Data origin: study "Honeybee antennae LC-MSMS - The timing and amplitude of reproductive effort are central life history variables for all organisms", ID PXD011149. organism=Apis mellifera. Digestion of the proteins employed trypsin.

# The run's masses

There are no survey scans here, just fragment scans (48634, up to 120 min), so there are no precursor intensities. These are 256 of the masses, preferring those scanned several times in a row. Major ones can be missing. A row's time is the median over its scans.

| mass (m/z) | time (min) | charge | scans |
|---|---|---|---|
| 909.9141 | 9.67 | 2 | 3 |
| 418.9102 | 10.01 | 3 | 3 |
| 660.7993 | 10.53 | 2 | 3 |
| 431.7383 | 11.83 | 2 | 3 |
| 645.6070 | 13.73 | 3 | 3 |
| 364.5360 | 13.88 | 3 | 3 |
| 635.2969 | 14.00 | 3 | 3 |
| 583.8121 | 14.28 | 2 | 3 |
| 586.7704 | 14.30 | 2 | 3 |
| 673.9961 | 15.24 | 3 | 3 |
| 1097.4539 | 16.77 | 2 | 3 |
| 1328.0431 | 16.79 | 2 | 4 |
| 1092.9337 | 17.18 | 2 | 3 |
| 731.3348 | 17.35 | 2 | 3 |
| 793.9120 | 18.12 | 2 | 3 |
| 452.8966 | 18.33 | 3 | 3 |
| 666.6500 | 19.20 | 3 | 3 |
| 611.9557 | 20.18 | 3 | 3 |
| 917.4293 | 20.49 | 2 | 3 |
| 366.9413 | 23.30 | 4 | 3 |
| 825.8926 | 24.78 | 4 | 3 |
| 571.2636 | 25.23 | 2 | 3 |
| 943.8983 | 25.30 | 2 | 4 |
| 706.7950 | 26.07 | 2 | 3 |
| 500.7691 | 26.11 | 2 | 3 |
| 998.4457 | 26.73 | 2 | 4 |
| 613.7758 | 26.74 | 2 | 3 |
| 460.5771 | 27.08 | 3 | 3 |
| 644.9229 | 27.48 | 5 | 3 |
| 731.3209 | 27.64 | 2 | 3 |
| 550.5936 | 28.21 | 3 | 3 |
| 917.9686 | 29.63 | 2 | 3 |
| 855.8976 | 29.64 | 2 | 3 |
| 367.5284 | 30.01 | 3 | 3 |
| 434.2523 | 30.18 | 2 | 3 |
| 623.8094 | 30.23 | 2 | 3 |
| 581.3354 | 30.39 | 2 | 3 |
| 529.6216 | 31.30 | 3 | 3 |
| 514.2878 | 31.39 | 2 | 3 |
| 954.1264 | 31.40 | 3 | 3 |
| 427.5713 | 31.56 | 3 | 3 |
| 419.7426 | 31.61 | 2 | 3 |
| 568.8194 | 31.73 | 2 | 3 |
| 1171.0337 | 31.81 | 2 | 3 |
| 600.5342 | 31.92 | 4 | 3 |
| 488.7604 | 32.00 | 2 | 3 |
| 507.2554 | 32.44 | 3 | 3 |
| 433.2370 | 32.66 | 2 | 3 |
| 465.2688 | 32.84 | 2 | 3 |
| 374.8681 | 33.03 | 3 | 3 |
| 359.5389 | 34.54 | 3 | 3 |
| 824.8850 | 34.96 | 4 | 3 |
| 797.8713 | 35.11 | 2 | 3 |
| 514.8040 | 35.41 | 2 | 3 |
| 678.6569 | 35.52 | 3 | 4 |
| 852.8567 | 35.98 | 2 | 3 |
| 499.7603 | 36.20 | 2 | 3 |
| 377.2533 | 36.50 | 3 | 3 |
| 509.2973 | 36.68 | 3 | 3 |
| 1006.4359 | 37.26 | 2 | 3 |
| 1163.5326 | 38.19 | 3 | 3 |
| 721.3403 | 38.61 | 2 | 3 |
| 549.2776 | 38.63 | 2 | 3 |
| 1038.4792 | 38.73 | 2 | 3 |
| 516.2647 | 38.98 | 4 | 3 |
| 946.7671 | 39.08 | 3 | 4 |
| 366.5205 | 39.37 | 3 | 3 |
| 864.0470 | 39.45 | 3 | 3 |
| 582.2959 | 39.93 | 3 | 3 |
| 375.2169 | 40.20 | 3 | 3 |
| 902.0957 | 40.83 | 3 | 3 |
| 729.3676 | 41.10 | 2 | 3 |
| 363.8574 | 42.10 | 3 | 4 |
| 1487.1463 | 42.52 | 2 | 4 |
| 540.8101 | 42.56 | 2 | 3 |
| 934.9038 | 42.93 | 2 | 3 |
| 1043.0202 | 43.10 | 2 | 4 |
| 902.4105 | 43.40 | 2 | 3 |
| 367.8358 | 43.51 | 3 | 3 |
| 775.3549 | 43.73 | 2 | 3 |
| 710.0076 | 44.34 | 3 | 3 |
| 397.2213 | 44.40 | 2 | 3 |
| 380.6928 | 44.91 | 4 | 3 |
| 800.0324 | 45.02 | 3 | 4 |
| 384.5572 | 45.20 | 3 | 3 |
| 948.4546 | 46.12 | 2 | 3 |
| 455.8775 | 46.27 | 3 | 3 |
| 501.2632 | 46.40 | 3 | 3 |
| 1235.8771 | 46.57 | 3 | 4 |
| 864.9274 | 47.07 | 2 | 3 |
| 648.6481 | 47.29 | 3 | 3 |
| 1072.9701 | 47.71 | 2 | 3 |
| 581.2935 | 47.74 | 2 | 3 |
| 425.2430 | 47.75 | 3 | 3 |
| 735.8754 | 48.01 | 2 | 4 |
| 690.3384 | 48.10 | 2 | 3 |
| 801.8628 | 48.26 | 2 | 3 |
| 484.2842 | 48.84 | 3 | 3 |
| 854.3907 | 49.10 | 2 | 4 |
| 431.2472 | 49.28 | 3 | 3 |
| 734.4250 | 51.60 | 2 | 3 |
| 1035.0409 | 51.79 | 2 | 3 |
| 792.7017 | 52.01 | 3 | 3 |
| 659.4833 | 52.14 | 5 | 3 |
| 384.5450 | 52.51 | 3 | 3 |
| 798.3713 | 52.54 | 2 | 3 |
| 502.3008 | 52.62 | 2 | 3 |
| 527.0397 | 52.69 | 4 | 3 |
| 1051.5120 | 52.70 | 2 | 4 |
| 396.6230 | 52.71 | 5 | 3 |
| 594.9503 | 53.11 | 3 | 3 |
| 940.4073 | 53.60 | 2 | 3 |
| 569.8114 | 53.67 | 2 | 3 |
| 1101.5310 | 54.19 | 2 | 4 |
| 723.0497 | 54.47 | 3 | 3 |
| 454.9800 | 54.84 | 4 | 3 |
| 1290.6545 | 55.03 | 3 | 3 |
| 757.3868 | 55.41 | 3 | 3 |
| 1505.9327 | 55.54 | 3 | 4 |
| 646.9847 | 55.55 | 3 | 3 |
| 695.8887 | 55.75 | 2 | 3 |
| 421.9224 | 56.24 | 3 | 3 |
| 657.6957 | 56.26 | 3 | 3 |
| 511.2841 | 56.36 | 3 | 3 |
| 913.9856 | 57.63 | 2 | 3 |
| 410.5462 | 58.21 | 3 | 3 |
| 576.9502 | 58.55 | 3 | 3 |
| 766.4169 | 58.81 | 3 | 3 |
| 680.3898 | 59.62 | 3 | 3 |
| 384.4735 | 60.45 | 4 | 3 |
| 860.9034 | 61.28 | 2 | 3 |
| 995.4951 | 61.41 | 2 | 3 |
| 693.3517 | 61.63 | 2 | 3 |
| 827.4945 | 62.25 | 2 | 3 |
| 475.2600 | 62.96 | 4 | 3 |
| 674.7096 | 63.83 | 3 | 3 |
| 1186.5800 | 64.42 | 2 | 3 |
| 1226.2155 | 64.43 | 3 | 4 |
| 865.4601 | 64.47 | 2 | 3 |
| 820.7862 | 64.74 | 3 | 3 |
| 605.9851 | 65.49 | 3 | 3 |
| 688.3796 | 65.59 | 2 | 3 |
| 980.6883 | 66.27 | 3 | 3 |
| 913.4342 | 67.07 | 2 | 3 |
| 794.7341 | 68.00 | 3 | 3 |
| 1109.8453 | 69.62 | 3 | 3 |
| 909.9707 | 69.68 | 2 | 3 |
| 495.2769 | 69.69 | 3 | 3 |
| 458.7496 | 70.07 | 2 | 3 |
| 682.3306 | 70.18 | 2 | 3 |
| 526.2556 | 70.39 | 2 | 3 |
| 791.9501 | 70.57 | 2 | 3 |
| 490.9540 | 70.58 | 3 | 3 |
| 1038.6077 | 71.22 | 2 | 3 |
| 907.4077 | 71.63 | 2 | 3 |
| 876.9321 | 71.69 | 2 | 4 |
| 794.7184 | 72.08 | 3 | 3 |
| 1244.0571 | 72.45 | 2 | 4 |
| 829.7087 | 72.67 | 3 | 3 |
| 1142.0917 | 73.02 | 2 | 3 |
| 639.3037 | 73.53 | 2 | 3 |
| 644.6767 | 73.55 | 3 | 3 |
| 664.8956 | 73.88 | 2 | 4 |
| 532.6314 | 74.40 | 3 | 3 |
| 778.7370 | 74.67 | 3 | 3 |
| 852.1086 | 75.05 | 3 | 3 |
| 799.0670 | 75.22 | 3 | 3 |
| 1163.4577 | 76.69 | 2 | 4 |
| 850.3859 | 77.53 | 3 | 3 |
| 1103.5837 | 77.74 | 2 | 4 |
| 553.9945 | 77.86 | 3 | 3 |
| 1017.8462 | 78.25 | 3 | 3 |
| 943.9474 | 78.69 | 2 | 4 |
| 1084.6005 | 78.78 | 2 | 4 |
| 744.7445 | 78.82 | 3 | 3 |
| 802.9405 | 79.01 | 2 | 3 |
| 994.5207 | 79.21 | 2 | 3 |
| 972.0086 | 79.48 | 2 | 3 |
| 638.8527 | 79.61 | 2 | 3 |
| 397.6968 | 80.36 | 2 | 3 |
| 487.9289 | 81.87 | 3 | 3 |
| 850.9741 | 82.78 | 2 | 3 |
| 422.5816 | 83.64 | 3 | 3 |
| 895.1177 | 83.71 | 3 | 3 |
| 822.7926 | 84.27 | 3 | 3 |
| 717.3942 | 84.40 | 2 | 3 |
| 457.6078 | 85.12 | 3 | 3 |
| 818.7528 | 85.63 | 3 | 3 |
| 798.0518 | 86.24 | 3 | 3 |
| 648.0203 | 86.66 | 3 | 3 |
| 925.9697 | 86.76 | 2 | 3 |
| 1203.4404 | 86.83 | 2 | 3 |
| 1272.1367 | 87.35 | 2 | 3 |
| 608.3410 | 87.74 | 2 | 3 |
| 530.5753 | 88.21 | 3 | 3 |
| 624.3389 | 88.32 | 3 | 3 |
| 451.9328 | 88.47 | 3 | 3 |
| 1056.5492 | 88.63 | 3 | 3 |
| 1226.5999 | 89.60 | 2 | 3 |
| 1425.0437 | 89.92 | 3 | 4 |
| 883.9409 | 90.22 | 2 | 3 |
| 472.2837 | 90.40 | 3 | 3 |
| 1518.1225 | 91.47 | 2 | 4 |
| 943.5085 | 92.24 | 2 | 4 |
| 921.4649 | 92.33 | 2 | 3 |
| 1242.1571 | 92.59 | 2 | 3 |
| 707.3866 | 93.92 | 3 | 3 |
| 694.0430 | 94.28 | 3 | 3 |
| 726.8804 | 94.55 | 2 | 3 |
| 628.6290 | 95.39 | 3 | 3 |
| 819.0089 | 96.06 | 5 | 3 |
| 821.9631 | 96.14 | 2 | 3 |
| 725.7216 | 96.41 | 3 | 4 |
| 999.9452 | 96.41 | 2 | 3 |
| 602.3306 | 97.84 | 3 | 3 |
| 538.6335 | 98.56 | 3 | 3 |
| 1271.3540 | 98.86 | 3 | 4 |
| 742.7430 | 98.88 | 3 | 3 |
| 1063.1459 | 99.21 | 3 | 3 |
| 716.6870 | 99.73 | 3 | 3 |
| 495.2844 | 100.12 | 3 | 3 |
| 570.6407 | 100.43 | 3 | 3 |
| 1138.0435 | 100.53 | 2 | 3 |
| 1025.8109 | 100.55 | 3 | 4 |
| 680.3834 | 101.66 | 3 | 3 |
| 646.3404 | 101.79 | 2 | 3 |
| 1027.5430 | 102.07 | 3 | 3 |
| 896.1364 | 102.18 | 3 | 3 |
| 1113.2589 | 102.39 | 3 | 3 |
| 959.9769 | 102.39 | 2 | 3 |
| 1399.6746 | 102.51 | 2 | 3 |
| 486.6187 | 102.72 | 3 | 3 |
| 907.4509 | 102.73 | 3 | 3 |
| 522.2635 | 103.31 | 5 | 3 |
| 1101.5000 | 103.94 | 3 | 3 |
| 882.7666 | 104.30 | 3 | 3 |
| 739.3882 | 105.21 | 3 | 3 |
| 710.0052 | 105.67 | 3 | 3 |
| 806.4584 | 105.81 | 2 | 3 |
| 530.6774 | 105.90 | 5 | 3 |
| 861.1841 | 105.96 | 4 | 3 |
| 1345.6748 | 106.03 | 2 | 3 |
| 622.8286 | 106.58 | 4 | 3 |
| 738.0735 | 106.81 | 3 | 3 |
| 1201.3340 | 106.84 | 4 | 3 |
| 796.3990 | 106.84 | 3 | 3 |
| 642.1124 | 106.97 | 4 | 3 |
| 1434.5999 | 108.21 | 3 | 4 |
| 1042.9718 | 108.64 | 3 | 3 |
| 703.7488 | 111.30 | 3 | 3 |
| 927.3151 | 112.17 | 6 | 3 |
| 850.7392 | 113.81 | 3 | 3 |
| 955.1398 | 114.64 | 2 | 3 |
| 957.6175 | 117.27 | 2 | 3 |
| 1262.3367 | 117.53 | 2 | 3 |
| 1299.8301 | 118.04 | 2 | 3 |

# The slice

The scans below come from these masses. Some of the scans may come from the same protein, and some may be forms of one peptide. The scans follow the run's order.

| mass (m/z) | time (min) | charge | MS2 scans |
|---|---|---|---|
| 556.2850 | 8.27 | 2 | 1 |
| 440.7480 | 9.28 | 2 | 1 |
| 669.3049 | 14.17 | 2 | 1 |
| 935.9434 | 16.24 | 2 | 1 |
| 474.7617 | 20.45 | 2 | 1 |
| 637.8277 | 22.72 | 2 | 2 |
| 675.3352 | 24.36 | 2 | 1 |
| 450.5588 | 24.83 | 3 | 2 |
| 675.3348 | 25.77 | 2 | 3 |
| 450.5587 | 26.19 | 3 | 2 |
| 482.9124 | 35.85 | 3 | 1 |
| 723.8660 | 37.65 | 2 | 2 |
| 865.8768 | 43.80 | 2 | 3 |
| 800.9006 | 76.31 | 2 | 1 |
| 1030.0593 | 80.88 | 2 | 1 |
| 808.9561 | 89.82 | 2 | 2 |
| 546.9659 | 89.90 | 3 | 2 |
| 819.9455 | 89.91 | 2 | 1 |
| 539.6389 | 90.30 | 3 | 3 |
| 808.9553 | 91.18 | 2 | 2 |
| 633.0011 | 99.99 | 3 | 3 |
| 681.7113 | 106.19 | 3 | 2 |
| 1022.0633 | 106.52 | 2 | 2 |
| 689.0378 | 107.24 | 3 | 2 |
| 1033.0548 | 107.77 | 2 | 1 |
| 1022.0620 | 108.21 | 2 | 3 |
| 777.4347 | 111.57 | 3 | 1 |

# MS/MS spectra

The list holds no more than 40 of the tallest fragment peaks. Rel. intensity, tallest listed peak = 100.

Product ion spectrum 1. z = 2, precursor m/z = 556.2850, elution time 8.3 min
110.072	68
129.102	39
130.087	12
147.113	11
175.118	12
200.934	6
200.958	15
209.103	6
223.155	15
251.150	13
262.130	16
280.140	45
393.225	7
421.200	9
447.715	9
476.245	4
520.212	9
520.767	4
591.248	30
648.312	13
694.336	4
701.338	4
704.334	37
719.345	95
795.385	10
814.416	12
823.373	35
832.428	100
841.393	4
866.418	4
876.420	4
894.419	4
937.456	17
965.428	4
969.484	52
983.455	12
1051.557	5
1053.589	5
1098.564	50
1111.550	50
Sequence: none found

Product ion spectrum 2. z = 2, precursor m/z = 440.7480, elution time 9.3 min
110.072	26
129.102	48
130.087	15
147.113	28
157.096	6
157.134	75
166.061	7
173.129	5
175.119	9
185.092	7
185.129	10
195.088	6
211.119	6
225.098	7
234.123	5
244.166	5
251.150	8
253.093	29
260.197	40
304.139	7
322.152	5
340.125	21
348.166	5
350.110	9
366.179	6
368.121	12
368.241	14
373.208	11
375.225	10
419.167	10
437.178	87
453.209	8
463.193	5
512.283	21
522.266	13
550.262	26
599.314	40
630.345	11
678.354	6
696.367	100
Sequence: ALPSHDIK
Est. probability: 0.99
Annotation:
* 110.072 = imm(H)
* 129.102 = y1-H2O+
* 130.087 = y1-NH3+
* 147.113 = y1+
* 157.096 = internal PS-CO
* 157.134 = a2+
* 185.092 = internal PS
* 185.129 = b2+
* 225.098 = internal SH
* 253.093 = internal HD
* 260.197 = y2+
* 304.139 = internal PSH-H2O
* 322.152 = internal PSH
* 340.125 = internal SHD
* 366.179 = internal HDI
* 375.225 = y3+
* 437.178 = internal PSHD
* 453.209 = internal SHDI
* 512.283 = y4+
* 550.262 = internal PSHDI
* 599.314 = y5+
* 678.354 = y6-H2O+
* 696.367 = y6+

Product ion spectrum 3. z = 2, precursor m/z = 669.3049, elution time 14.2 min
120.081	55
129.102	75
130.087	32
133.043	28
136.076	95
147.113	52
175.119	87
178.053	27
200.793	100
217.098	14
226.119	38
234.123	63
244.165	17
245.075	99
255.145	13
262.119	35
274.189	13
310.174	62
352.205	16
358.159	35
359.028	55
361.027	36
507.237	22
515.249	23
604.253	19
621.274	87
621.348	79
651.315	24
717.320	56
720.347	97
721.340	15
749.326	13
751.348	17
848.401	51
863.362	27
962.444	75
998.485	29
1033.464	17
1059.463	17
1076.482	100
Sequence: NFNNQVNSNMR
Est. probability: 0.99
Annotation:
* 120.081 = imm(F)
* 175.119 = y1+
* 234.123 = a2+
* 262.119 = b2+
* 507.237 = y4+
* 604.253 = y5-NH3+
* 621.274 = y5+
* 717.320 = b6+
* 720.347 = y6+
* 848.401 = y7+
* 962.444 = y8+
* 1059.463 = y9-NH3+
* 1076.482 = y9+

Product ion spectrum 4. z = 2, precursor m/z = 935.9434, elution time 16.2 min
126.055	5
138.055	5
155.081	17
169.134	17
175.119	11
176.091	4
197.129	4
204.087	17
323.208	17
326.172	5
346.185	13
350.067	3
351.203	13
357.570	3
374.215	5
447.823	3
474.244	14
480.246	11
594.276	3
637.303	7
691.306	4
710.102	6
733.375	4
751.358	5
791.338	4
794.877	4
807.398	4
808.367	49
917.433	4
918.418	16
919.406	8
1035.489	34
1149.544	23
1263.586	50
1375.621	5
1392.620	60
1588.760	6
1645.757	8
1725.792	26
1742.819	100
Sequence: GAPGPVENNVQGNYQGNR
Est. probability: 0.99
Annotation:
* 155.081 = internal PG
* 169.134 = internal PV-CO
* 175.119 = y1+
* 197.129 = internal PV
* 326.172 = internal PVE
* 346.185 = y3+
* 351.203 = internal PGPV
* 474.244 = y4+
* 480.246 = internal PGPVE
* 637.303 = y5+
* 751.358 = y6+
* 791.338 = y7-NH3+
* 794.877 = y14++
* 808.367 = y7+
* 917.433 = b10-H2O+
* 918.418 = b10-NH3+
* 919.406 = y8-NH3+
* 1035.489 = y9+
* 1149.544 = y10+
* 1263.586 = y11+
* 1375.621 = y12-NH3+
* 1392.620 = y12+
* 1588.760 = y14+
* 1645.757 = y15+
* 1725.792 = y16-NH3+
* 1742.819 = y16+

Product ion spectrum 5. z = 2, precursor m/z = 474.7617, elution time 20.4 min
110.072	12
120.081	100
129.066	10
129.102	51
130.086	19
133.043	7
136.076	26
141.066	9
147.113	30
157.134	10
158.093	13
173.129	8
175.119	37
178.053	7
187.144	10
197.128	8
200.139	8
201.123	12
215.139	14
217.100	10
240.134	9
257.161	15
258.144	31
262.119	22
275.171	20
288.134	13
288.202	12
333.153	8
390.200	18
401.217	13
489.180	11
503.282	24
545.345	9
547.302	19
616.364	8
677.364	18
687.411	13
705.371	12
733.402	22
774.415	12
Sequence: FNALIDQK
Est. probability: 0.99
Annotation:
* 120.081 = imm(F)
* 129.102 = y1-H2O+
* 130.086 = y1-NH3+
* 147.113 = y1+
* 257.161 = y2-H2O+
* 258.144 = y2-NH3+
* 262.119 = b2+
* 275.171 = y2+
* 333.153 = b3+
* 390.200 = y3+
* 503.282 = y4+
* 616.364 = y5+
* 687.411 = y6+

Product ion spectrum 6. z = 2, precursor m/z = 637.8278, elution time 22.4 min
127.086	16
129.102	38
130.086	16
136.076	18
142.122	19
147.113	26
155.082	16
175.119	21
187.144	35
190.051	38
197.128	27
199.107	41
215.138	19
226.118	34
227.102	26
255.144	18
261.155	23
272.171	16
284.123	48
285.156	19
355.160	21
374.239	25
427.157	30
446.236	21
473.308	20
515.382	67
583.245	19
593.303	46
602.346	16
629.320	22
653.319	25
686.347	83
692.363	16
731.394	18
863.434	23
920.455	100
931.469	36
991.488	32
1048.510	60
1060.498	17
Sequence: LTEAEEEVLNK
Est. probability: 0.99
Annotation:
* 129.102 = y1-H2O+
* 130.086 = y1-NH3+
* 147.113 = y1+
* 187.144 = a2+
* 197.128 = b2-H2O+
* 215.138 = b2+
* 261.155 = y2+
* 374.239 = y3+
* 473.308 = y4+
* 602.346 = y5+
* 629.320 = precursor-NH3++
* 731.394 = y6+
* 931.469 = y8+

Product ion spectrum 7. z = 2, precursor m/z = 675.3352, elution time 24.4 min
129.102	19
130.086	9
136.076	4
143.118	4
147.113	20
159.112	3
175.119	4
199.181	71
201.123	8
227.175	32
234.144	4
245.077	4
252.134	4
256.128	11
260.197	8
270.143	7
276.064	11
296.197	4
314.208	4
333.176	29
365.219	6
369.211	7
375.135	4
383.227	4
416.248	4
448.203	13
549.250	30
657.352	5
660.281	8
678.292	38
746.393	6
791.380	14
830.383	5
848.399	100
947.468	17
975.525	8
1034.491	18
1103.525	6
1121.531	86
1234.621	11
Sequence: C(cam)DVTKEEDILK
Est. probability: 0.90
Annotation:
* 129.102 = y1-H2O+
* 130.086 = y1-NH3+
* 147.113 = y1+
* 260.197 = y2+
* 276.064 = b2+
* 375.135 = b3+
* 746.393 = y6+
* 975.525 = y8+
Likely also present: ILSSVGIETDGEK [z=2] - b2+ 227.175, b3+ 314.208, y3+ 333.176, y4+ 448.203, y5+ 549.250, y6+ 678.292, y7+ 791.380, y8+ 848.399, y9+ 947.468, y11+ 1121.531, y12+ 1234.621

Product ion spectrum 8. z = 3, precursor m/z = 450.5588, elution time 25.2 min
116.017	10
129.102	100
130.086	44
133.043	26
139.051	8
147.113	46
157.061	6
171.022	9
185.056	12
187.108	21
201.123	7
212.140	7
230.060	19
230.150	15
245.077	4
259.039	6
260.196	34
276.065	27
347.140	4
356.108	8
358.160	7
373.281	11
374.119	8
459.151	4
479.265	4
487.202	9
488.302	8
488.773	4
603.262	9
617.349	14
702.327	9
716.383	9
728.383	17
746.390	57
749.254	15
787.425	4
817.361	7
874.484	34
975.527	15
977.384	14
Same neutral mass as scan 7, in a different charge state. Recurring here: that scan's b2+, y1+, y2+, y6+ and y8+.
Sequence: C(cam)DVTKEEDILK
Est. probability: 0.99
Annotation:
* 129.102 = y1-H2O+
* 130.086 = y1-NH3+
* 133.043 = a1+
* 147.113 = y1+
* 201.123 = internal VT
* 212.140 = internal TK-H2O
* 230.150 = internal TK
* 245.077 = internal ED
* 260.196 = y2+
* 276.065 = b2+
* 347.140 = a3+
* 356.108 = internal EED-H2O
* 358.160 = b6-H2O++
* 373.281 = y3+
* 374.119 = internal EED
* 479.265 = y8-H2O++
* 487.202 = internal EEDI
* 488.302 = y4+
* 617.349 = y5+
* 728.383 = y6-H2O+
* 746.390 = y6+
* 874.484 = y7+
* 975.527 = y8+
* 977.384 = b8+

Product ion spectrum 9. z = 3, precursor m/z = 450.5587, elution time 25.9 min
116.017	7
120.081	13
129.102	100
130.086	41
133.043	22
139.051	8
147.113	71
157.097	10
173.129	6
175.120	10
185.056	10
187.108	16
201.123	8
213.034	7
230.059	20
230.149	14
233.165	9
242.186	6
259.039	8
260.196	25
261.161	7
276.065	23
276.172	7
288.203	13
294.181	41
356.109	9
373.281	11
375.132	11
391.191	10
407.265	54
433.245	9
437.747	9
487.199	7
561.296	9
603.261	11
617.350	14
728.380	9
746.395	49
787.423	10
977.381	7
The same precursor as scan 8. Shared peaks include that scan's b2+, b8+, y1+, y2+, y3+, y5+ and y6+.
Sequence: C(cam)DVTKEEDILK
Est. probability: 0.99
Annotation:
* 129.102 = y1-H2O+
* 130.086 = y1-NH3+
* 133.043 = a1+
* 147.113 = y1+
* 242.186 = y2-H2O+
* 260.196 = y2+
* 276.065 = b2+
* 373.281 = y3+
* 375.132 = b3+
* 437.747 = y7++
* 617.350 = y5+
* 728.380 = y6-H2O+
* 746.395 = y6+
* 977.381 = b8+

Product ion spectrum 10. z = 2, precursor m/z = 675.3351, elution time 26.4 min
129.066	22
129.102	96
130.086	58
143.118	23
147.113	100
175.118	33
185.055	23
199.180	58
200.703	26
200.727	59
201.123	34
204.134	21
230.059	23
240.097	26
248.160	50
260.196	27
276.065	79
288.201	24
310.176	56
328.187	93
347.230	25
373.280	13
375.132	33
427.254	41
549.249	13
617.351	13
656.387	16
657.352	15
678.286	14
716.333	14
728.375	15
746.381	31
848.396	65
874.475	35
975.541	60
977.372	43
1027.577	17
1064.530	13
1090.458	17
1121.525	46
Same precursor as scan 7, but 2 min later. Shared peaks include scan 7's b2+, b3+, y1+, y2+, y6+ and y8+.
Sequence: C(cam)DVTKEEDILK
Est. probability: 0.99
Annotation:
* 129.102 = y1-H2O+
* 130.086 = y1-NH3+
* 147.113 = y1+
* 260.196 = y2+
* 276.065 = b2+
* 373.280 = y3+
* 375.132 = b3+
* 617.351 = y5+
* 728.375 = y6-H2O+
* 746.381 = y6+
* 874.475 = y7+
* 975.541 = y8+
* 977.372 = b8+
* 1090.458 = b9+

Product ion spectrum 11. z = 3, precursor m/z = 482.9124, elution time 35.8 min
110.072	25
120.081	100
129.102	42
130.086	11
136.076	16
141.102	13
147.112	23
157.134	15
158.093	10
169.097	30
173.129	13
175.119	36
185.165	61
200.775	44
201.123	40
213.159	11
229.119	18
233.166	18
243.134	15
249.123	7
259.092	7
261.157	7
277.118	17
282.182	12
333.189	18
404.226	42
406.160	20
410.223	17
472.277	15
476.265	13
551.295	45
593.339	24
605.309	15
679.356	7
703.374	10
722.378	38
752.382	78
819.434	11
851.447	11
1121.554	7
Sequence: VEPALEEQFATGR
Est. probability: 0.99
Annotation:
* 120.081 = imm(F)
* 158.093 = y1-NH3+
* 175.119 = y1+
* 201.123 = a2+
* 229.119 = b2+
* 282.182 = internal PAL
* 333.189 = y3+
* 404.226 = y4+
* 551.295 = y5+
* 679.356 = y6+
* 1121.554 = y10+

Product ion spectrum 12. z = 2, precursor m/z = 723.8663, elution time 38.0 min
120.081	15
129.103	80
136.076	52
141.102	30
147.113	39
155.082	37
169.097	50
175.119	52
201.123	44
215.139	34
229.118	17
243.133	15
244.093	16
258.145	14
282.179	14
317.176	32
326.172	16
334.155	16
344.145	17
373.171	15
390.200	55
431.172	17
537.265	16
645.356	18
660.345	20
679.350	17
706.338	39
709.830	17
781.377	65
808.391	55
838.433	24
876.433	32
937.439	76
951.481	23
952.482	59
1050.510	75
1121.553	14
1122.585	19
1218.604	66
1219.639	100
Same neutral mass as scan 11, at another charge, but 2 min later. The peaks in common include scan 11's b2+, y1+, y6+ and y10+.
Sequence: VEPALEEQFATGR
Est. probability: 0.99
Annotation:
* 120.081 = imm(F)
* 175.119 = y1+
* 201.123 = a2+
* 229.118 = b2+
* 282.179 = internal PAL
* 326.172 = b3+
* 679.350 = y6+
* 808.391 = y7+
* 937.439 = y8+
* 1050.510 = y9+
* 1121.553 = y10+
* 1218.604 = y11+

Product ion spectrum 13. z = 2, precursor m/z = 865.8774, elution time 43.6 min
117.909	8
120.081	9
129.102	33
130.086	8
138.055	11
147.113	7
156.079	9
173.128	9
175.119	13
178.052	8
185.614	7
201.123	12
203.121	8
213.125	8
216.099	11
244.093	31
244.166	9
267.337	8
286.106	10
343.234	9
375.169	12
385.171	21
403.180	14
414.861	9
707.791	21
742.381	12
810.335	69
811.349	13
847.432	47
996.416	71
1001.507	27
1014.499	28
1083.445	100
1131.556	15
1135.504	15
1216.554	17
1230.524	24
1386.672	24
Sequence: LDTGNFSWGSEC(cam)TTR
Est. probability: 0.90
Annotation:
* 120.081 = imm(F)
* 175.119 = y1+
* 201.123 = a2+
* 810.335 = y7+
* 996.416 = y8+
* 1083.445 = y9+
* 1230.524 = y10+

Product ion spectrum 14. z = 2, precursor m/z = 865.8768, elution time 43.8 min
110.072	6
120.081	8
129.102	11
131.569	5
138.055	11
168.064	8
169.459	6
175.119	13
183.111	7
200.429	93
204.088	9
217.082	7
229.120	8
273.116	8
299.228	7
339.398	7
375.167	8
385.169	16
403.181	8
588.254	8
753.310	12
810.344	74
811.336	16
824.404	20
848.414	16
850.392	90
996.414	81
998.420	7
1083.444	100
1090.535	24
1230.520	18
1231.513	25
The same precursor as scan 13 and at about the same time. Recurring here: that scan's y1+, y7+, y8+, y9+ and y10+.
Sequence: LDTGNFSWGSEC(cam)TTR
Est. probability: 0.99
Annotation:
* 120.081 = imm(F)
* 175.119 = y1+
* 217.082 = internal DT
* 229.120 = b2+
* 753.310 = y6+
* 810.344 = y7+
* 996.414 = y8+
* 1083.444 = y9+
* 1230.520 = y10+
* 1231.513 = y10+ M+1

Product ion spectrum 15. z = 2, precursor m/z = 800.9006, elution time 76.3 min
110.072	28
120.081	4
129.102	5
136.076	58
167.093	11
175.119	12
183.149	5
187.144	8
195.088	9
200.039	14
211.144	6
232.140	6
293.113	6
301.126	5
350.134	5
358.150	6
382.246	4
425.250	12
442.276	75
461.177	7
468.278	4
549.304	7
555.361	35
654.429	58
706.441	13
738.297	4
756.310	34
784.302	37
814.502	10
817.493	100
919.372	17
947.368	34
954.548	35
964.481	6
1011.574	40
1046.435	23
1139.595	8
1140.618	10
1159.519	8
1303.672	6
Sequence: (pyro)-QWYEGHYVLPLGR
Est. probability: 0.99
Annotation:
* 110.072 = imm(H)
* 136.076 = imm(Y)
* 167.093 = internal GH-CO
* 175.119 = y1+
* 183.149 = internal LP-CO
* 195.088 = internal GH
* 211.144 = internal LP
* 232.140 = y2+
* 293.113 = internal YE
* 350.134 = internal YEG
* 358.150 = internal GHY
* 425.250 = y4-NH3+
* 442.276 = y4+
* 461.177 = b3+
* 555.361 = y5+
* 654.429 = y6+
* 756.310 = a6+
* 784.302 = b6+
* 817.493 = y7+
* 919.372 = a7+
* 947.368 = b7+
* 954.548 = y8+
* 1011.574 = y9+
* 1046.435 = b8+
* 1140.618 = y10+
* 1159.519 = b9+
* 1303.672 = y11+

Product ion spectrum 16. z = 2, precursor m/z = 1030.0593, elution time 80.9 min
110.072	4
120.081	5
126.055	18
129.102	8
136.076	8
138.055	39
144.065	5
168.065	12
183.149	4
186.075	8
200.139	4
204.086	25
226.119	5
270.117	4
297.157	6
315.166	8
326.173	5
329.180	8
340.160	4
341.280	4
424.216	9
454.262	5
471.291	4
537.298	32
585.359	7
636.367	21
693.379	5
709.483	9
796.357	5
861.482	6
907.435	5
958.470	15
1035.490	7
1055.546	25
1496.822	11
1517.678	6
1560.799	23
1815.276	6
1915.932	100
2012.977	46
Sequence: VTNIAPGTVVTDM(ox)ITNVLGK
Est. probability: 0.60
Close rivals: anything else (0.40)
Annotation:
* 129.102 = y1-H2O+
* 297.157 = b3-H2O+
* 315.166 = b3+
* 1496.822 = y15-CH4SO+
* 1560.799 = y15+

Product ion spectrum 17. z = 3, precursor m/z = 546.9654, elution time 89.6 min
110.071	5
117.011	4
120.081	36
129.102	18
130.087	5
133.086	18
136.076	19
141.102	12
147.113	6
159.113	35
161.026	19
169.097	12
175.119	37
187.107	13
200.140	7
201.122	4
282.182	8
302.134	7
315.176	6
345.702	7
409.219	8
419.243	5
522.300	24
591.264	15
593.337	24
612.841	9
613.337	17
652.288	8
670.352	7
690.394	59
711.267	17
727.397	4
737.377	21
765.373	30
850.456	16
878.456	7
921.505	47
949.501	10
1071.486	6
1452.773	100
Sequence: SVLDTNLLAPAIFSR with a sodium ion in place of a proton (+21.982 Da); the site is not settled
Est. probability: 0.90
Annotation:
* 120.081 = imm(F)
* 159.113 = a2+
* 169.097 = b2-H2O+
* 175.119 = y1+
* 187.107 = b2+
* 282.182 = b3-H2O+
* 345.702 = y6++
* 409.219 = y3+
* 522.300 = y4+
* 593.337 = y5+
* 652.288 = b6+
* 670.352 = y12++
* 690.394 = y6+
* 737.377 = a7+
* 765.373 = b7+
* 878.456 = b8+
* 921.505 = a9+
* 949.501 = b9+
* 1452.773 = y13+

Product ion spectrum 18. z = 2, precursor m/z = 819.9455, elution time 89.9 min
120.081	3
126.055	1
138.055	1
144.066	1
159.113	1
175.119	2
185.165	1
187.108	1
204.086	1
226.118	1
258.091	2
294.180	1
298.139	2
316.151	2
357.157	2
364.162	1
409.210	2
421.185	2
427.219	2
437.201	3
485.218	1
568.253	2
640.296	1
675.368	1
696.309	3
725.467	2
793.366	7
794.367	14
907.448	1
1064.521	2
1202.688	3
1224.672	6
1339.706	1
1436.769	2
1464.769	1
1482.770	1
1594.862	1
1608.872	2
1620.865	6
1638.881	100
Sequence: SVLDTNLLAPAIFSR and a sodium ion in place of a proton (+21.982 Da), position not fixed by the fragments
Est. probability: 0.30
Close rivals: anything else (0.70)
Annotation:
* 120.081 = imm(F)
* 159.113 = a2+
* 175.119 = y1+
* 187.108 = b2+
* 437.201 = b4+
* 1202.688 = y11+
* 1339.706 = y12+
* 1436.769 = a14+
* 1464.769 = b14+
* 1638.881 = precursor+

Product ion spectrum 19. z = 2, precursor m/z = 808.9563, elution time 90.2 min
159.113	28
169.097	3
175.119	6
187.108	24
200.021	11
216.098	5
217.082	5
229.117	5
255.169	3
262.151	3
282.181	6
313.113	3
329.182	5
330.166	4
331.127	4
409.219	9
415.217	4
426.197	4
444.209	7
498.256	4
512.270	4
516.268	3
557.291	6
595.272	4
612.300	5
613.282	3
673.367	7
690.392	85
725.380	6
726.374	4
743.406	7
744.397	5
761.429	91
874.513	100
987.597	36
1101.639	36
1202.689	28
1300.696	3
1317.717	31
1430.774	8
Against scan 17, the neutral mass is about 21.98 Da lighter. Recurring here: scan 17's b2+, y1+, y3+ and y6+.
Sequence: SVLDTNLLAPAIFSR
Est. probability: 0.99
Annotation:
* 159.113 = a2+
* 169.097 = b2-H2O+
* 175.119 = y1+
* 187.108 = b2+
* 216.098 = internal TN
* 217.082 = internal DT
* 229.117 = internal LD
* 262.151 = y2+
* 282.181 = b3-H2O+
* 313.113 = internal DTN-H2O
* 329.182 = internal TNL
* 330.166 = internal LDT
* 331.127 = internal DTN
* 409.219 = y3+
* 415.217 = b4+
* 444.209 = internal LDTN
* 498.256 = b5-H2O+
* 516.268 = b5+
* 612.300 = b6-H2O+
* 613.282 = b6-NH3+
* 673.367 = y6-NH3+
* 690.392 = y6+
* 725.380 = b7-H2O+
* 744.397 = y7-NH3+
* 761.429 = y7+
* 874.513 = y8+
* 987.597 = y9+
* 1101.639 = y10+
* 1202.689 = y11+
* 1300.696 = y12-NH3+
* 1317.717 = y12+

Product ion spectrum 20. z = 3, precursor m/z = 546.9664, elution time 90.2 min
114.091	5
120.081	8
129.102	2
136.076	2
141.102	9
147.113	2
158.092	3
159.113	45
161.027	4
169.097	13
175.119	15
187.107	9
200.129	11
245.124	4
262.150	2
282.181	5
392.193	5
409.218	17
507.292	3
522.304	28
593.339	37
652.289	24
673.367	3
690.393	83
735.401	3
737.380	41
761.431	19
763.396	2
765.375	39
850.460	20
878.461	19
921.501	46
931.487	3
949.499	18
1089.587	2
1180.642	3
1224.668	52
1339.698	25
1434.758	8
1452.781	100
The same precursor as scan 17. The peaks in common include scan 17's b8+, b9+, y1+, y3+, y4+, y5+, y6+ and y13+.
Sequence: SVLDTNLLAPAIFSR with a sodium ion in place of a proton (+21.982 Da); the site is not settled
Est. probability: 0.90
Annotation:
* 120.081 = imm(F)
* 158.092 = y1-NH3+
* 159.113 = a2+
* 169.097 = b2-H2O+
* 175.119 = y1+
* 187.107 = b2+
* 245.124 = y2-NH3+
* 262.150 = y2+
* 282.181 = b3-H2O+
* 392.193 = y3-NH3+
* 409.218 = y3+
* 522.304 = y4+
* 593.339 = y5+
* 652.289 = b6+
* 673.367 = y6-NH3+
* 690.393 = y6+
* 737.380 = a7+
* 761.431 = y7+
* 765.375 = b7+
* 850.460 = a8+
* 878.461 = b8+
* 921.501 = a9+
* 931.487 = b9-H2O+
* 949.499 = b9+
* 1339.698 = y12+
* 1434.758 = y13-H2O+
* 1452.781 = y13+

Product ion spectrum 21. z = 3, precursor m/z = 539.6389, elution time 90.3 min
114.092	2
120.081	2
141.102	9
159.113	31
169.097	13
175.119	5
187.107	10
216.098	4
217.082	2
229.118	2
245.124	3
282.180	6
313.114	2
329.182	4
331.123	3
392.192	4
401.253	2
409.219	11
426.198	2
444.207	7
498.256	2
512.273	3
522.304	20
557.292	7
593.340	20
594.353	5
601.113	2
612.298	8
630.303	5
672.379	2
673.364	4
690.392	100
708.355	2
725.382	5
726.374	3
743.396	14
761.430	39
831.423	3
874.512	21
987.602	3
The same neutral mass as scan 19, in a different charge state and at about the same time. The peaks in common include scan 19's b2+, y1+, y3+, y6+, y7+, y8+ and y9+.
Sequence: SVLDTNLLAPAIFSR
Est. probability: 0.99
Annotation:
* 120.081 = imm(F)
* 159.113 = a2+
* 169.097 = b2-H2O+
* 175.119 = y1+
* 187.107 = b2+
* 216.098 = internal TN
* 217.082 = internal DT
* 229.118 = internal LD
* 245.124 = y2-NH3+
* 282.180 = b3-H2O+
* 313.114 = internal DTN-H2O
* 329.182 = internal TNL
* 331.123 = internal DTN
* 392.192 = y3-NH3+
* 409.219 = y3+
* 444.207 = internal LDTN
* 498.256 = b5-H2O+
* 522.304 = y4+
* 593.340 = y5+
* 612.298 = b6-H2O+
* 630.303 = b6+
* 672.379 = y6-H2O+
* 673.364 = y6-NH3+
* 690.392 = y6+
* 725.382 = b7-H2O+
* 743.396 = b7+
* 761.430 = y7+
* 874.512 = y8+
* 987.602 = y9+

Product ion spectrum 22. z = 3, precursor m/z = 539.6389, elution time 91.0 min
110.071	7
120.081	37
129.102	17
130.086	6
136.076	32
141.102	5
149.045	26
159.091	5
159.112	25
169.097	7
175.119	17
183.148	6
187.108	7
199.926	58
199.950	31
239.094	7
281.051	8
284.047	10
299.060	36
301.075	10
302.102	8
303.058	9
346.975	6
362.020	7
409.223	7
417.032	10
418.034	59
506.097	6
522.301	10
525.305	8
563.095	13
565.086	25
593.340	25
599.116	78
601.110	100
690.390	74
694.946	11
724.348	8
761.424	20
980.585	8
The same precursor as scan 21. Recurring here: scan 21's b2+, y1+, y3+, y4+, y5+, y6+ and y7+.
Sequence: SVLDTNLLAPAIFSR
Est. probability: 0.99
Annotation:
* 120.081 = imm(F)
* 159.112 = a2+
* 169.097 = b2-H2O+
* 175.119 = y1+
* 187.108 = b2+
* 409.223 = y3+
* 522.301 = y4+
* 593.340 = y5+
* 690.390 = y6+
* 761.424 = y7+

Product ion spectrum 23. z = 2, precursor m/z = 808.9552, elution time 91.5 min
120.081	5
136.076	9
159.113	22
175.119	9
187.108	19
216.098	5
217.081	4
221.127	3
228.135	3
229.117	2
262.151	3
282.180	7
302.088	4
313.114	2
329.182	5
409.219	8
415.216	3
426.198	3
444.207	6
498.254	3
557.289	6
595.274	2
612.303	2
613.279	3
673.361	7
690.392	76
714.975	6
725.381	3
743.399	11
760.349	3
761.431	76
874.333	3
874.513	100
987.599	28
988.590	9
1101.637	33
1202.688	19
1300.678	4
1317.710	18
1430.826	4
The same neutral mass as scan 21, at another charge. Recurring here: that scan's b2+, b7+, y1+, y3+, y6+, y7+, y8+ and y9+.
Sequence: SVLDTNLLAPAIFSR
Est. probability: 0.99
Annotation:
* 120.081 = imm(F)
* 159.113 = a2+
* 175.119 = y1+
* 187.108 = b2+
* 216.098 = internal TN
* 217.081 = internal DT
* 228.135 = internal NL
* 229.117 = internal LD
* 262.151 = y2+
* 282.180 = b3-H2O+
* 329.182 = internal TNL
* 409.219 = y3+
* 415.216 = b4+
* 444.207 = internal LDTN
* 498.254 = b5-H2O+
* 612.303 = b6-H2O+
* 613.279 = b6-NH3+
* 673.361 = y6-NH3+
* 690.392 = y6+
* 725.381 = b7-H2O+
* 743.399 = b7+
* 761.431 = y7+
* 874.513 = y8+
* 987.599 = y9+
* 1101.637 = y10+
* 1202.688 = y11+
* 1300.678 = y12-NH3+
* 1317.710 = y12+

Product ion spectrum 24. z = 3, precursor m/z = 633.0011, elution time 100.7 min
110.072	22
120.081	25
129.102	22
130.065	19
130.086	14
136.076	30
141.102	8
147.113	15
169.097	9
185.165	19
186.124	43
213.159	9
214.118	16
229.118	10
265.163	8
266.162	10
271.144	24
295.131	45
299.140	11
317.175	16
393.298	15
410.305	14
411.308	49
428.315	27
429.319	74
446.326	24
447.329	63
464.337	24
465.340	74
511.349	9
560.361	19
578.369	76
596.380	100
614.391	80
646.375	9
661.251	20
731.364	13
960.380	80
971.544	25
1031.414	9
Sequence: no reliable match

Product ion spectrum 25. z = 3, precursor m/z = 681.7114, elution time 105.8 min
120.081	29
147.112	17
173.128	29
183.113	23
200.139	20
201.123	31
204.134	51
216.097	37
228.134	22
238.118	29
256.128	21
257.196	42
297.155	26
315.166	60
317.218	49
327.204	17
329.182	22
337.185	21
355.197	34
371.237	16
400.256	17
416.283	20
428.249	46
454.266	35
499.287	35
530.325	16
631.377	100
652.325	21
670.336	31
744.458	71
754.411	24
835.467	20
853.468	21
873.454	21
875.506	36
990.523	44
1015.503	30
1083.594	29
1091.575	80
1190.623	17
Sequence: VTNIAPGTVVTDMITNVLGK
Est. probability: 0.99
Annotation:
* 147.112 = y1+
* 173.128 = a2+
* 183.113 = b2-H2O+
* 200.139 = internal NI-CO
* 201.123 = b2+
* 204.134 = y2+
* 216.097 = internal TN
* 228.134 = internal NI
* 238.118 = internal PGT-H2O
* 256.128 = internal PGT
* 297.155 = b3-H2O+
* 315.166 = b3+
* 317.218 = y3+
* 327.204 = internal NVL
* 329.182 = internal TNI
* 355.197 = internal PGTV
* 400.256 = a4+
* 416.283 = y4+
* 428.249 = b4+
* 454.266 = internal PGTVV
* 499.287 = b5+
* 530.325 = y5+
* 631.377 = y6+
* 744.458 = y7+
* 754.411 = b8+
* 835.467 = b9-H2O+
* 875.506 = y8+
* 990.523 = y9+
* 1091.575 = y10+

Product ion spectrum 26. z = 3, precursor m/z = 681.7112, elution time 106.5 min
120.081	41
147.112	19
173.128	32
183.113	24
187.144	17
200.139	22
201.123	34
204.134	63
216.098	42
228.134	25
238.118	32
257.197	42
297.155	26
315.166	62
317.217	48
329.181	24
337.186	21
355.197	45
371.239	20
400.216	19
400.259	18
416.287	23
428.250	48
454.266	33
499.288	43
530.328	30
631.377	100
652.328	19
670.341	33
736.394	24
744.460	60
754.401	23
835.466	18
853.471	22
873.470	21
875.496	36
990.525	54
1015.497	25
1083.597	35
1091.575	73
Same precursor as scan 25. The peaks in common include scan 25's y3+, y4+, y5+, y6+, y7+, y8+, y9+ and y10+.
Sequence: VTNIAPGTVVTDMITNVLGK
Est. probability: 0.99
Annotation:
* 147.112 = y1+
* 173.128 = a2+
* 183.113 = b2-H2O+
* 200.139 = internal NI-CO
* 201.123 = b2+
* 204.134 = y2+
* 216.098 = internal TN
* 228.134 = internal NI
* 297.155 = b3-H2O+
* 315.166 = b3+
* 317.217 = y3+
* 329.181 = internal TNI
* 355.197 = internal PGTV
* 400.216 = internal TNIA
* 416.287 = y4+
* 428.250 = b4+
* 454.266 = internal PGTVV
* 499.288 = b5+
* 530.328 = y5+
* 631.377 = y6+
* 736.394 = b8-H2O+
* 744.460 = y7+
* 754.401 = b8+
* 835.466 = b9-H2O+
* 853.471 = b9+
* 875.496 = y8+
* 990.525 = y9+
* 1091.575 = y10+

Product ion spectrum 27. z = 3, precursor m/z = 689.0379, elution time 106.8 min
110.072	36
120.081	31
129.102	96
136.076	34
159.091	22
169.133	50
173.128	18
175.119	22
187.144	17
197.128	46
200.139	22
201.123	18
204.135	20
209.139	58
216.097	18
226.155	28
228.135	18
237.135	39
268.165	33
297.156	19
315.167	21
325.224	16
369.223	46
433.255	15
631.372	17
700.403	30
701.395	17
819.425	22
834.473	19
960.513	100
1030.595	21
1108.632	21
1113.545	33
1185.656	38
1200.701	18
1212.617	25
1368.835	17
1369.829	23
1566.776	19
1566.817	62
Sequence: VTNIAPGTVVTDMITNVLGK plus a sodium ion in place of a proton (+21.982 Da), site not determined
Est. probability: 0.40
Close rivals: anything else (0.60)
Annotation:
* 129.102 = y1-H2O+
* 173.128 = a2+
* 201.123 = b2+
* 204.135 = y2+
* 297.156 = b3-H2O+
* 315.167 = b3+
* 631.372 = y6+
* 819.425 = y16++
* 1113.545 = y10+
* 1212.617 = y11+
* 1566.817 = y15+

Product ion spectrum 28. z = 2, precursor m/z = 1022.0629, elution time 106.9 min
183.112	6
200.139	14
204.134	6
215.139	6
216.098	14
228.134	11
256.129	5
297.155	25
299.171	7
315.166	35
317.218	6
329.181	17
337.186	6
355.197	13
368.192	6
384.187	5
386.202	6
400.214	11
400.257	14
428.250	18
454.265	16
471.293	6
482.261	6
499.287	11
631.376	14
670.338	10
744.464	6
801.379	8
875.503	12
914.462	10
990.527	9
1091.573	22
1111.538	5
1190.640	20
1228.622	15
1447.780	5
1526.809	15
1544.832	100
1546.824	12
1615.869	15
Same neutral mass as scan 26, at another charge and at about the same time. The peaks in common include that scan's b5+, y2+, y3+, y6+, y7+, y8+, y9+ and y10+.
Sequence: VTNIAPGTVVTDMITNVLGK
Est. probability: 0.99
Annotation:
* 183.112 = b2-H2O+
* 200.139 = internal NI-CO
* 204.134 = y2+
* 215.139 = internal IT
* 216.098 = internal TN
* 228.134 = internal NI
* 256.129 = internal PGT
* 297.155 = b3-H2O+
* 299.171 = internal NIA
* 315.166 = b3+
* 317.218 = y3+
* 329.181 = internal TNI
* 355.197 = internal PGTV
* 400.257 = a4+
* 428.250 = b4+
* 454.265 = internal PGTVV
* 471.293 = a5+
* 482.261 = b5-NH3+
* 499.287 = b5+
* 631.376 = y6+
* 744.464 = y7+
* 875.503 = y8+
* 990.527 = y9+
* 1091.573 = y10+
* 1190.640 = y11+
* 1447.780 = y14+
* 1526.809 = y15-H2O+
* 1544.832 = y15+
* 1615.869 = y16+

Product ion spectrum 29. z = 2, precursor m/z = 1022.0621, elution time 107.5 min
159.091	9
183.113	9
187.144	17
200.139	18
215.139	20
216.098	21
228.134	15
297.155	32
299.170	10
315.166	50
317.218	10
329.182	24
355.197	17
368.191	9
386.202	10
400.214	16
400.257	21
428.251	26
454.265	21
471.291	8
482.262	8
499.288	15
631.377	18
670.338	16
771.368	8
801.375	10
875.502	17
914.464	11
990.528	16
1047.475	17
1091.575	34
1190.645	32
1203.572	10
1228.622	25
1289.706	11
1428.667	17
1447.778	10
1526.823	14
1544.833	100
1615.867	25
The same precursor as scan 28. Recurring here: that scan's y6+, y8+, y9+, y10+, y11+, y14+, y15+ and y16+.
Sequence: VTNIAPGTVVTDMITNVLGK
Est. probability: 0.99
Annotation:
* 183.113 = b2-H2O+
* 187.144 = internal IT-CO
* 200.139 = internal NI-CO
* 215.139 = internal IT
* 216.098 = internal TN
* 228.134 = internal NI
* 297.155 = b3-H2O+
* 299.170 = internal NIA
* 315.166 = b3+
* 317.218 = y3+
* 329.182 = internal TNI
* 355.197 = internal PGTV
* 400.257 = a4+
* 428.251 = b4+
* 454.265 = internal PGTVV
* 471.291 = a5+
* 482.262 = b5-NH3+
* 499.288 = b5+
* 631.377 = y6+
* 875.502 = y8+
* 990.528 = y9+
* 1091.575 = y10+
* 1190.645 = y11+
* 1289.706 = y12+
* 1447.778 = y14+
* 1526.823 = y15-H2O+
* 1544.833 = y15+
* 1615.867 = y16+

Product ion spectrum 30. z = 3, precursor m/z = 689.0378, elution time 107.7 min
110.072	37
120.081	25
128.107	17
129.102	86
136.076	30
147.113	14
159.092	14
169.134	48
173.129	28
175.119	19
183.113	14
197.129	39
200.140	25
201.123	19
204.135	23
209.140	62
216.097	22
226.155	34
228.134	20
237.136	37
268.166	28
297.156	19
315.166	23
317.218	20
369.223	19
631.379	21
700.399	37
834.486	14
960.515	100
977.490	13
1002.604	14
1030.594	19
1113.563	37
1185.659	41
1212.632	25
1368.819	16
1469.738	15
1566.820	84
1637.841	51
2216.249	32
Relative to scan 25, the neutral mass is about 21.98 Da heavier. Recurring here: that scan's b2+, b3+, y1+, y2+, y3+ and y6+. Moved by the same mass: scan 25's y10+ to 1113.563.
Sequence: VTNIAPGTVVTDMITNVLGK and a sodium ion in place of a proton (+21.982 Da), position not fixed by the fragments
Est. probability: 0.90
Annotation:
* 129.102 = y1-H2O+
* 147.113 = y1+
* 173.129 = a2+
* 183.113 = b2-H2O+
* 201.123 = b2+
* 204.135 = y2+
* 297.156 = b3-H2O+
* 315.166 = b3+
* 317.218 = y3+
* 631.379 = y6+
* 1113.563 = y10+
* 1212.632 = y11+
* 1566.820 = y15+
* 1637.841 = y16+

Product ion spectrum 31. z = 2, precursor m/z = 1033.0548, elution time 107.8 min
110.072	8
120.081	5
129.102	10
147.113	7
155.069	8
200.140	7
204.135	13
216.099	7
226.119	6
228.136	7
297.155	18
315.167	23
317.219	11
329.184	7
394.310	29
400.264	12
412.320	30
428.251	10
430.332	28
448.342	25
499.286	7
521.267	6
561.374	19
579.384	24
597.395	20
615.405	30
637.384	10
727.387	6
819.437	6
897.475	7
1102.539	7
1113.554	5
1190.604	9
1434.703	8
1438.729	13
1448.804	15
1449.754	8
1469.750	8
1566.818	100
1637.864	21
The same neutral mass as scan 30, in a different charge state and at about the same time. The peaks in common include that scan's b3+, y1+, y2+, y3+, y10+, y15+ and y16+.
Sequence: VTNIAPGTVVTDMITNVLGK with a sodium ion in place of a proton (+21.982 Da); the site is not settled
Est. probability: 0.90
Annotation:
* 129.102 = y1-H2O+
* 147.113 = y1+
* 200.140 = internal NI-CO
* 204.135 = y2+
* 216.099 = internal TN
* 226.119 = internal APG
* 228.136 = internal NI
* 297.155 = b3-H2O+
* 315.167 = b3+
* 317.219 = y3+
* 329.184 = internal TNI
* 428.251 = b4+
* 499.286 = b5+
* 819.437 = y16++
* 1113.554 = y10+
* 1190.604 = b12+
* 1434.703 = b14+
* 1469.750 = y14+
* 1566.818 = y15+
* 1637.864 = y16+

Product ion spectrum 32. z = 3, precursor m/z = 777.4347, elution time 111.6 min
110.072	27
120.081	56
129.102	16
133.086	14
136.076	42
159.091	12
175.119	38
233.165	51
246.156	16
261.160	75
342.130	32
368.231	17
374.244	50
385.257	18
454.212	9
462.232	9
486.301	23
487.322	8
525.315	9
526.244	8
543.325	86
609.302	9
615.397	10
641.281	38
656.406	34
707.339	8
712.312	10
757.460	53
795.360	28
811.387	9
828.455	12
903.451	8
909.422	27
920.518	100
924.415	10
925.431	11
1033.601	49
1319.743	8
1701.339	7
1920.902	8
Sequence: FILLPEDIADAVIYTLGTPIR
Est. probability: 0.90
Annotation:
* 120.081 = imm(F)
* 136.076 = imm(Y)
* 175.119 = y1+
* 233.165 = a2+
* 261.160 = b2+
* 342.130 = internal PED
* 368.231 = y3-NH3+
* 374.244 = b3+
* 385.257 = y3+
* 486.301 = y4+
* 487.322 = b4+
* 525.315 = y5-H2O+
* 543.325 = y5+
* 641.281 = internal PEDIAD
* 656.406 = y6+
* 757.460 = y7+
* 828.455 = b7+
* 920.518 = y8+
* 1033.601 = y9+

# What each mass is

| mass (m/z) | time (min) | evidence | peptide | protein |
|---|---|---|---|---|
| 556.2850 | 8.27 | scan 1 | unassigned | - |
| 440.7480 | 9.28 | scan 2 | ALPSHDIK | Farnesol dehydrogenase (A0A7M7MPK3) |
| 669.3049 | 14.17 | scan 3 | NFNNQVNSNMR | TAR DNA-binding protein 43 (A0A7M7R6M1) |
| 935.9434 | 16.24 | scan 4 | GAPGPVENNVQGNYQGNR | TAR DNA-binding protein 43 (A0A7M7R6M1) |
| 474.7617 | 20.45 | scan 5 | FNALIDQK | Farnesol dehydrogenase (A0A7M7MPK3) |
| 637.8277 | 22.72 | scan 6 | LTEAEEEVLNK | RpS8 |
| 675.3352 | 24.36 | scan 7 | C(cam)DVTKEEDILK | Farnesol dehydrogenase (A0A7M7MPK3) |
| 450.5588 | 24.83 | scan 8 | C(cam)DVTKEEDILK | Farnesol dehydrogenase (A0A7M7MPK3) |
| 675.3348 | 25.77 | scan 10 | C(cam)DVTKEEDILK | Farnesol dehydrogenase (A0A7M7MPK3) |
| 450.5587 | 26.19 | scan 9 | C(cam)DVTKEEDILK | Farnesol dehydrogenase (A0A7M7MPK3) |
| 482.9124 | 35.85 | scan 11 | VEPALEEQFATGR | RpS8 |
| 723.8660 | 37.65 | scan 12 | VEPALEEQFATGR | RpS8 |
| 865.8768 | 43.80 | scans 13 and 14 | LDTGNFSWGSEC(cam)TTR | RpS8 |
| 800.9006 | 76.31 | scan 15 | (pyro)-QWYEGHYVLPLGR | RpS8 |
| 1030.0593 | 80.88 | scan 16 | VTNIAPGTVVTDM(ox)ITNVLGK (uncertain) | Farnesol dehydrogenase (A0A7M7MPK3), if the peptide is right |
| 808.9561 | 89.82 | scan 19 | SVLDTNLLAPAIFSR | Farnesol dehydrogenase (A0A7M7MPK3) |
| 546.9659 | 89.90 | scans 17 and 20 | SVLDTNLLAPAIFSR and a sodium ion in place of a proton (+21.982 Da), position not fixed by the fragments | Farnesol dehydrogenase (A0A7M7MPK3) |
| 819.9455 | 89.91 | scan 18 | SVLDTNLLAPAIFSR with a sodium ion in place of a proton (+21.982 Da); the site is not settled (only a guess) | Farnesol dehydrogenase (A0A7M7MPK3), if the peptide is right |
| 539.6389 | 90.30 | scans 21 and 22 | SVLDTNLLAPAIFSR | Farnesol dehydrogenase (A0A7M7MPK3) |
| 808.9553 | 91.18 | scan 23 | SVLDTNLLAPAIFSR | Farnesol dehydrogenase (A0A7M7MPK3) |
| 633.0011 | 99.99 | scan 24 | unassigned | - |
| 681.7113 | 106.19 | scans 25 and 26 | VTNIAPGTVVTDMITNVLGK | Farnesol dehydrogenase (A0A7M7MPK3) |
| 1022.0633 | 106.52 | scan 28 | VTNIAPGTVVTDMITNVLGK | Farnesol dehydrogenase (A0A7M7MPK3) |
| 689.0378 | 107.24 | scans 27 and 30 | VTNIAPGTVVTDMITNVLGK with a sodium ion in place of a proton (+21.982 Da) (unlocalised) | Farnesol dehydrogenase (A0A7M7MPK3) |
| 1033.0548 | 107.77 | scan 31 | VTNIAPGTVVTDMITNVLGK plus a sodium ion in place of a proton (+21.982 Da), site not determined | Farnesol dehydrogenase (A0A7M7MPK3) |
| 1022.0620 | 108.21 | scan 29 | VTNIAPGTVVTDMITNVLGK | Farnesol dehydrogenase (A0A7M7MPK3) |
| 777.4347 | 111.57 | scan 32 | FILLPEDIADAVIYTLGTPIR | Farnesol dehydrogenase (A0A7M7MPK3) |

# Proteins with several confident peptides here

- Scans 2, 5, 7, 8, 9, 10, 17, 19, 20, 21, 22, 23, 25, 26, 28, 29, 30, 31 and 32: 6 peptides of Farnesol dehydrogenase (LOC412458, A0A7M7MPK3). These scans cover residues 25-32, 60-70, 94-101, 107-121, 184-203 and 211-231 of its 266 residues. Scans 16, 18 and 27 may belong here too.
- Scans 3 and 4: 2 peptides of TAR DNA-binding protein 43 (LOC409065, A0A7M7R6M1). These scans cover residues 271-281 and 283-300 of its 467 residues.
- Scans 6, 11, 12, 13, 14 and 15: 4 peptides of Small ribosomal subunit protein eS8 (RpS8, O76756). These scans cover residues 60-74, 111-123, 129-139 and 158-170 of its 208 residues.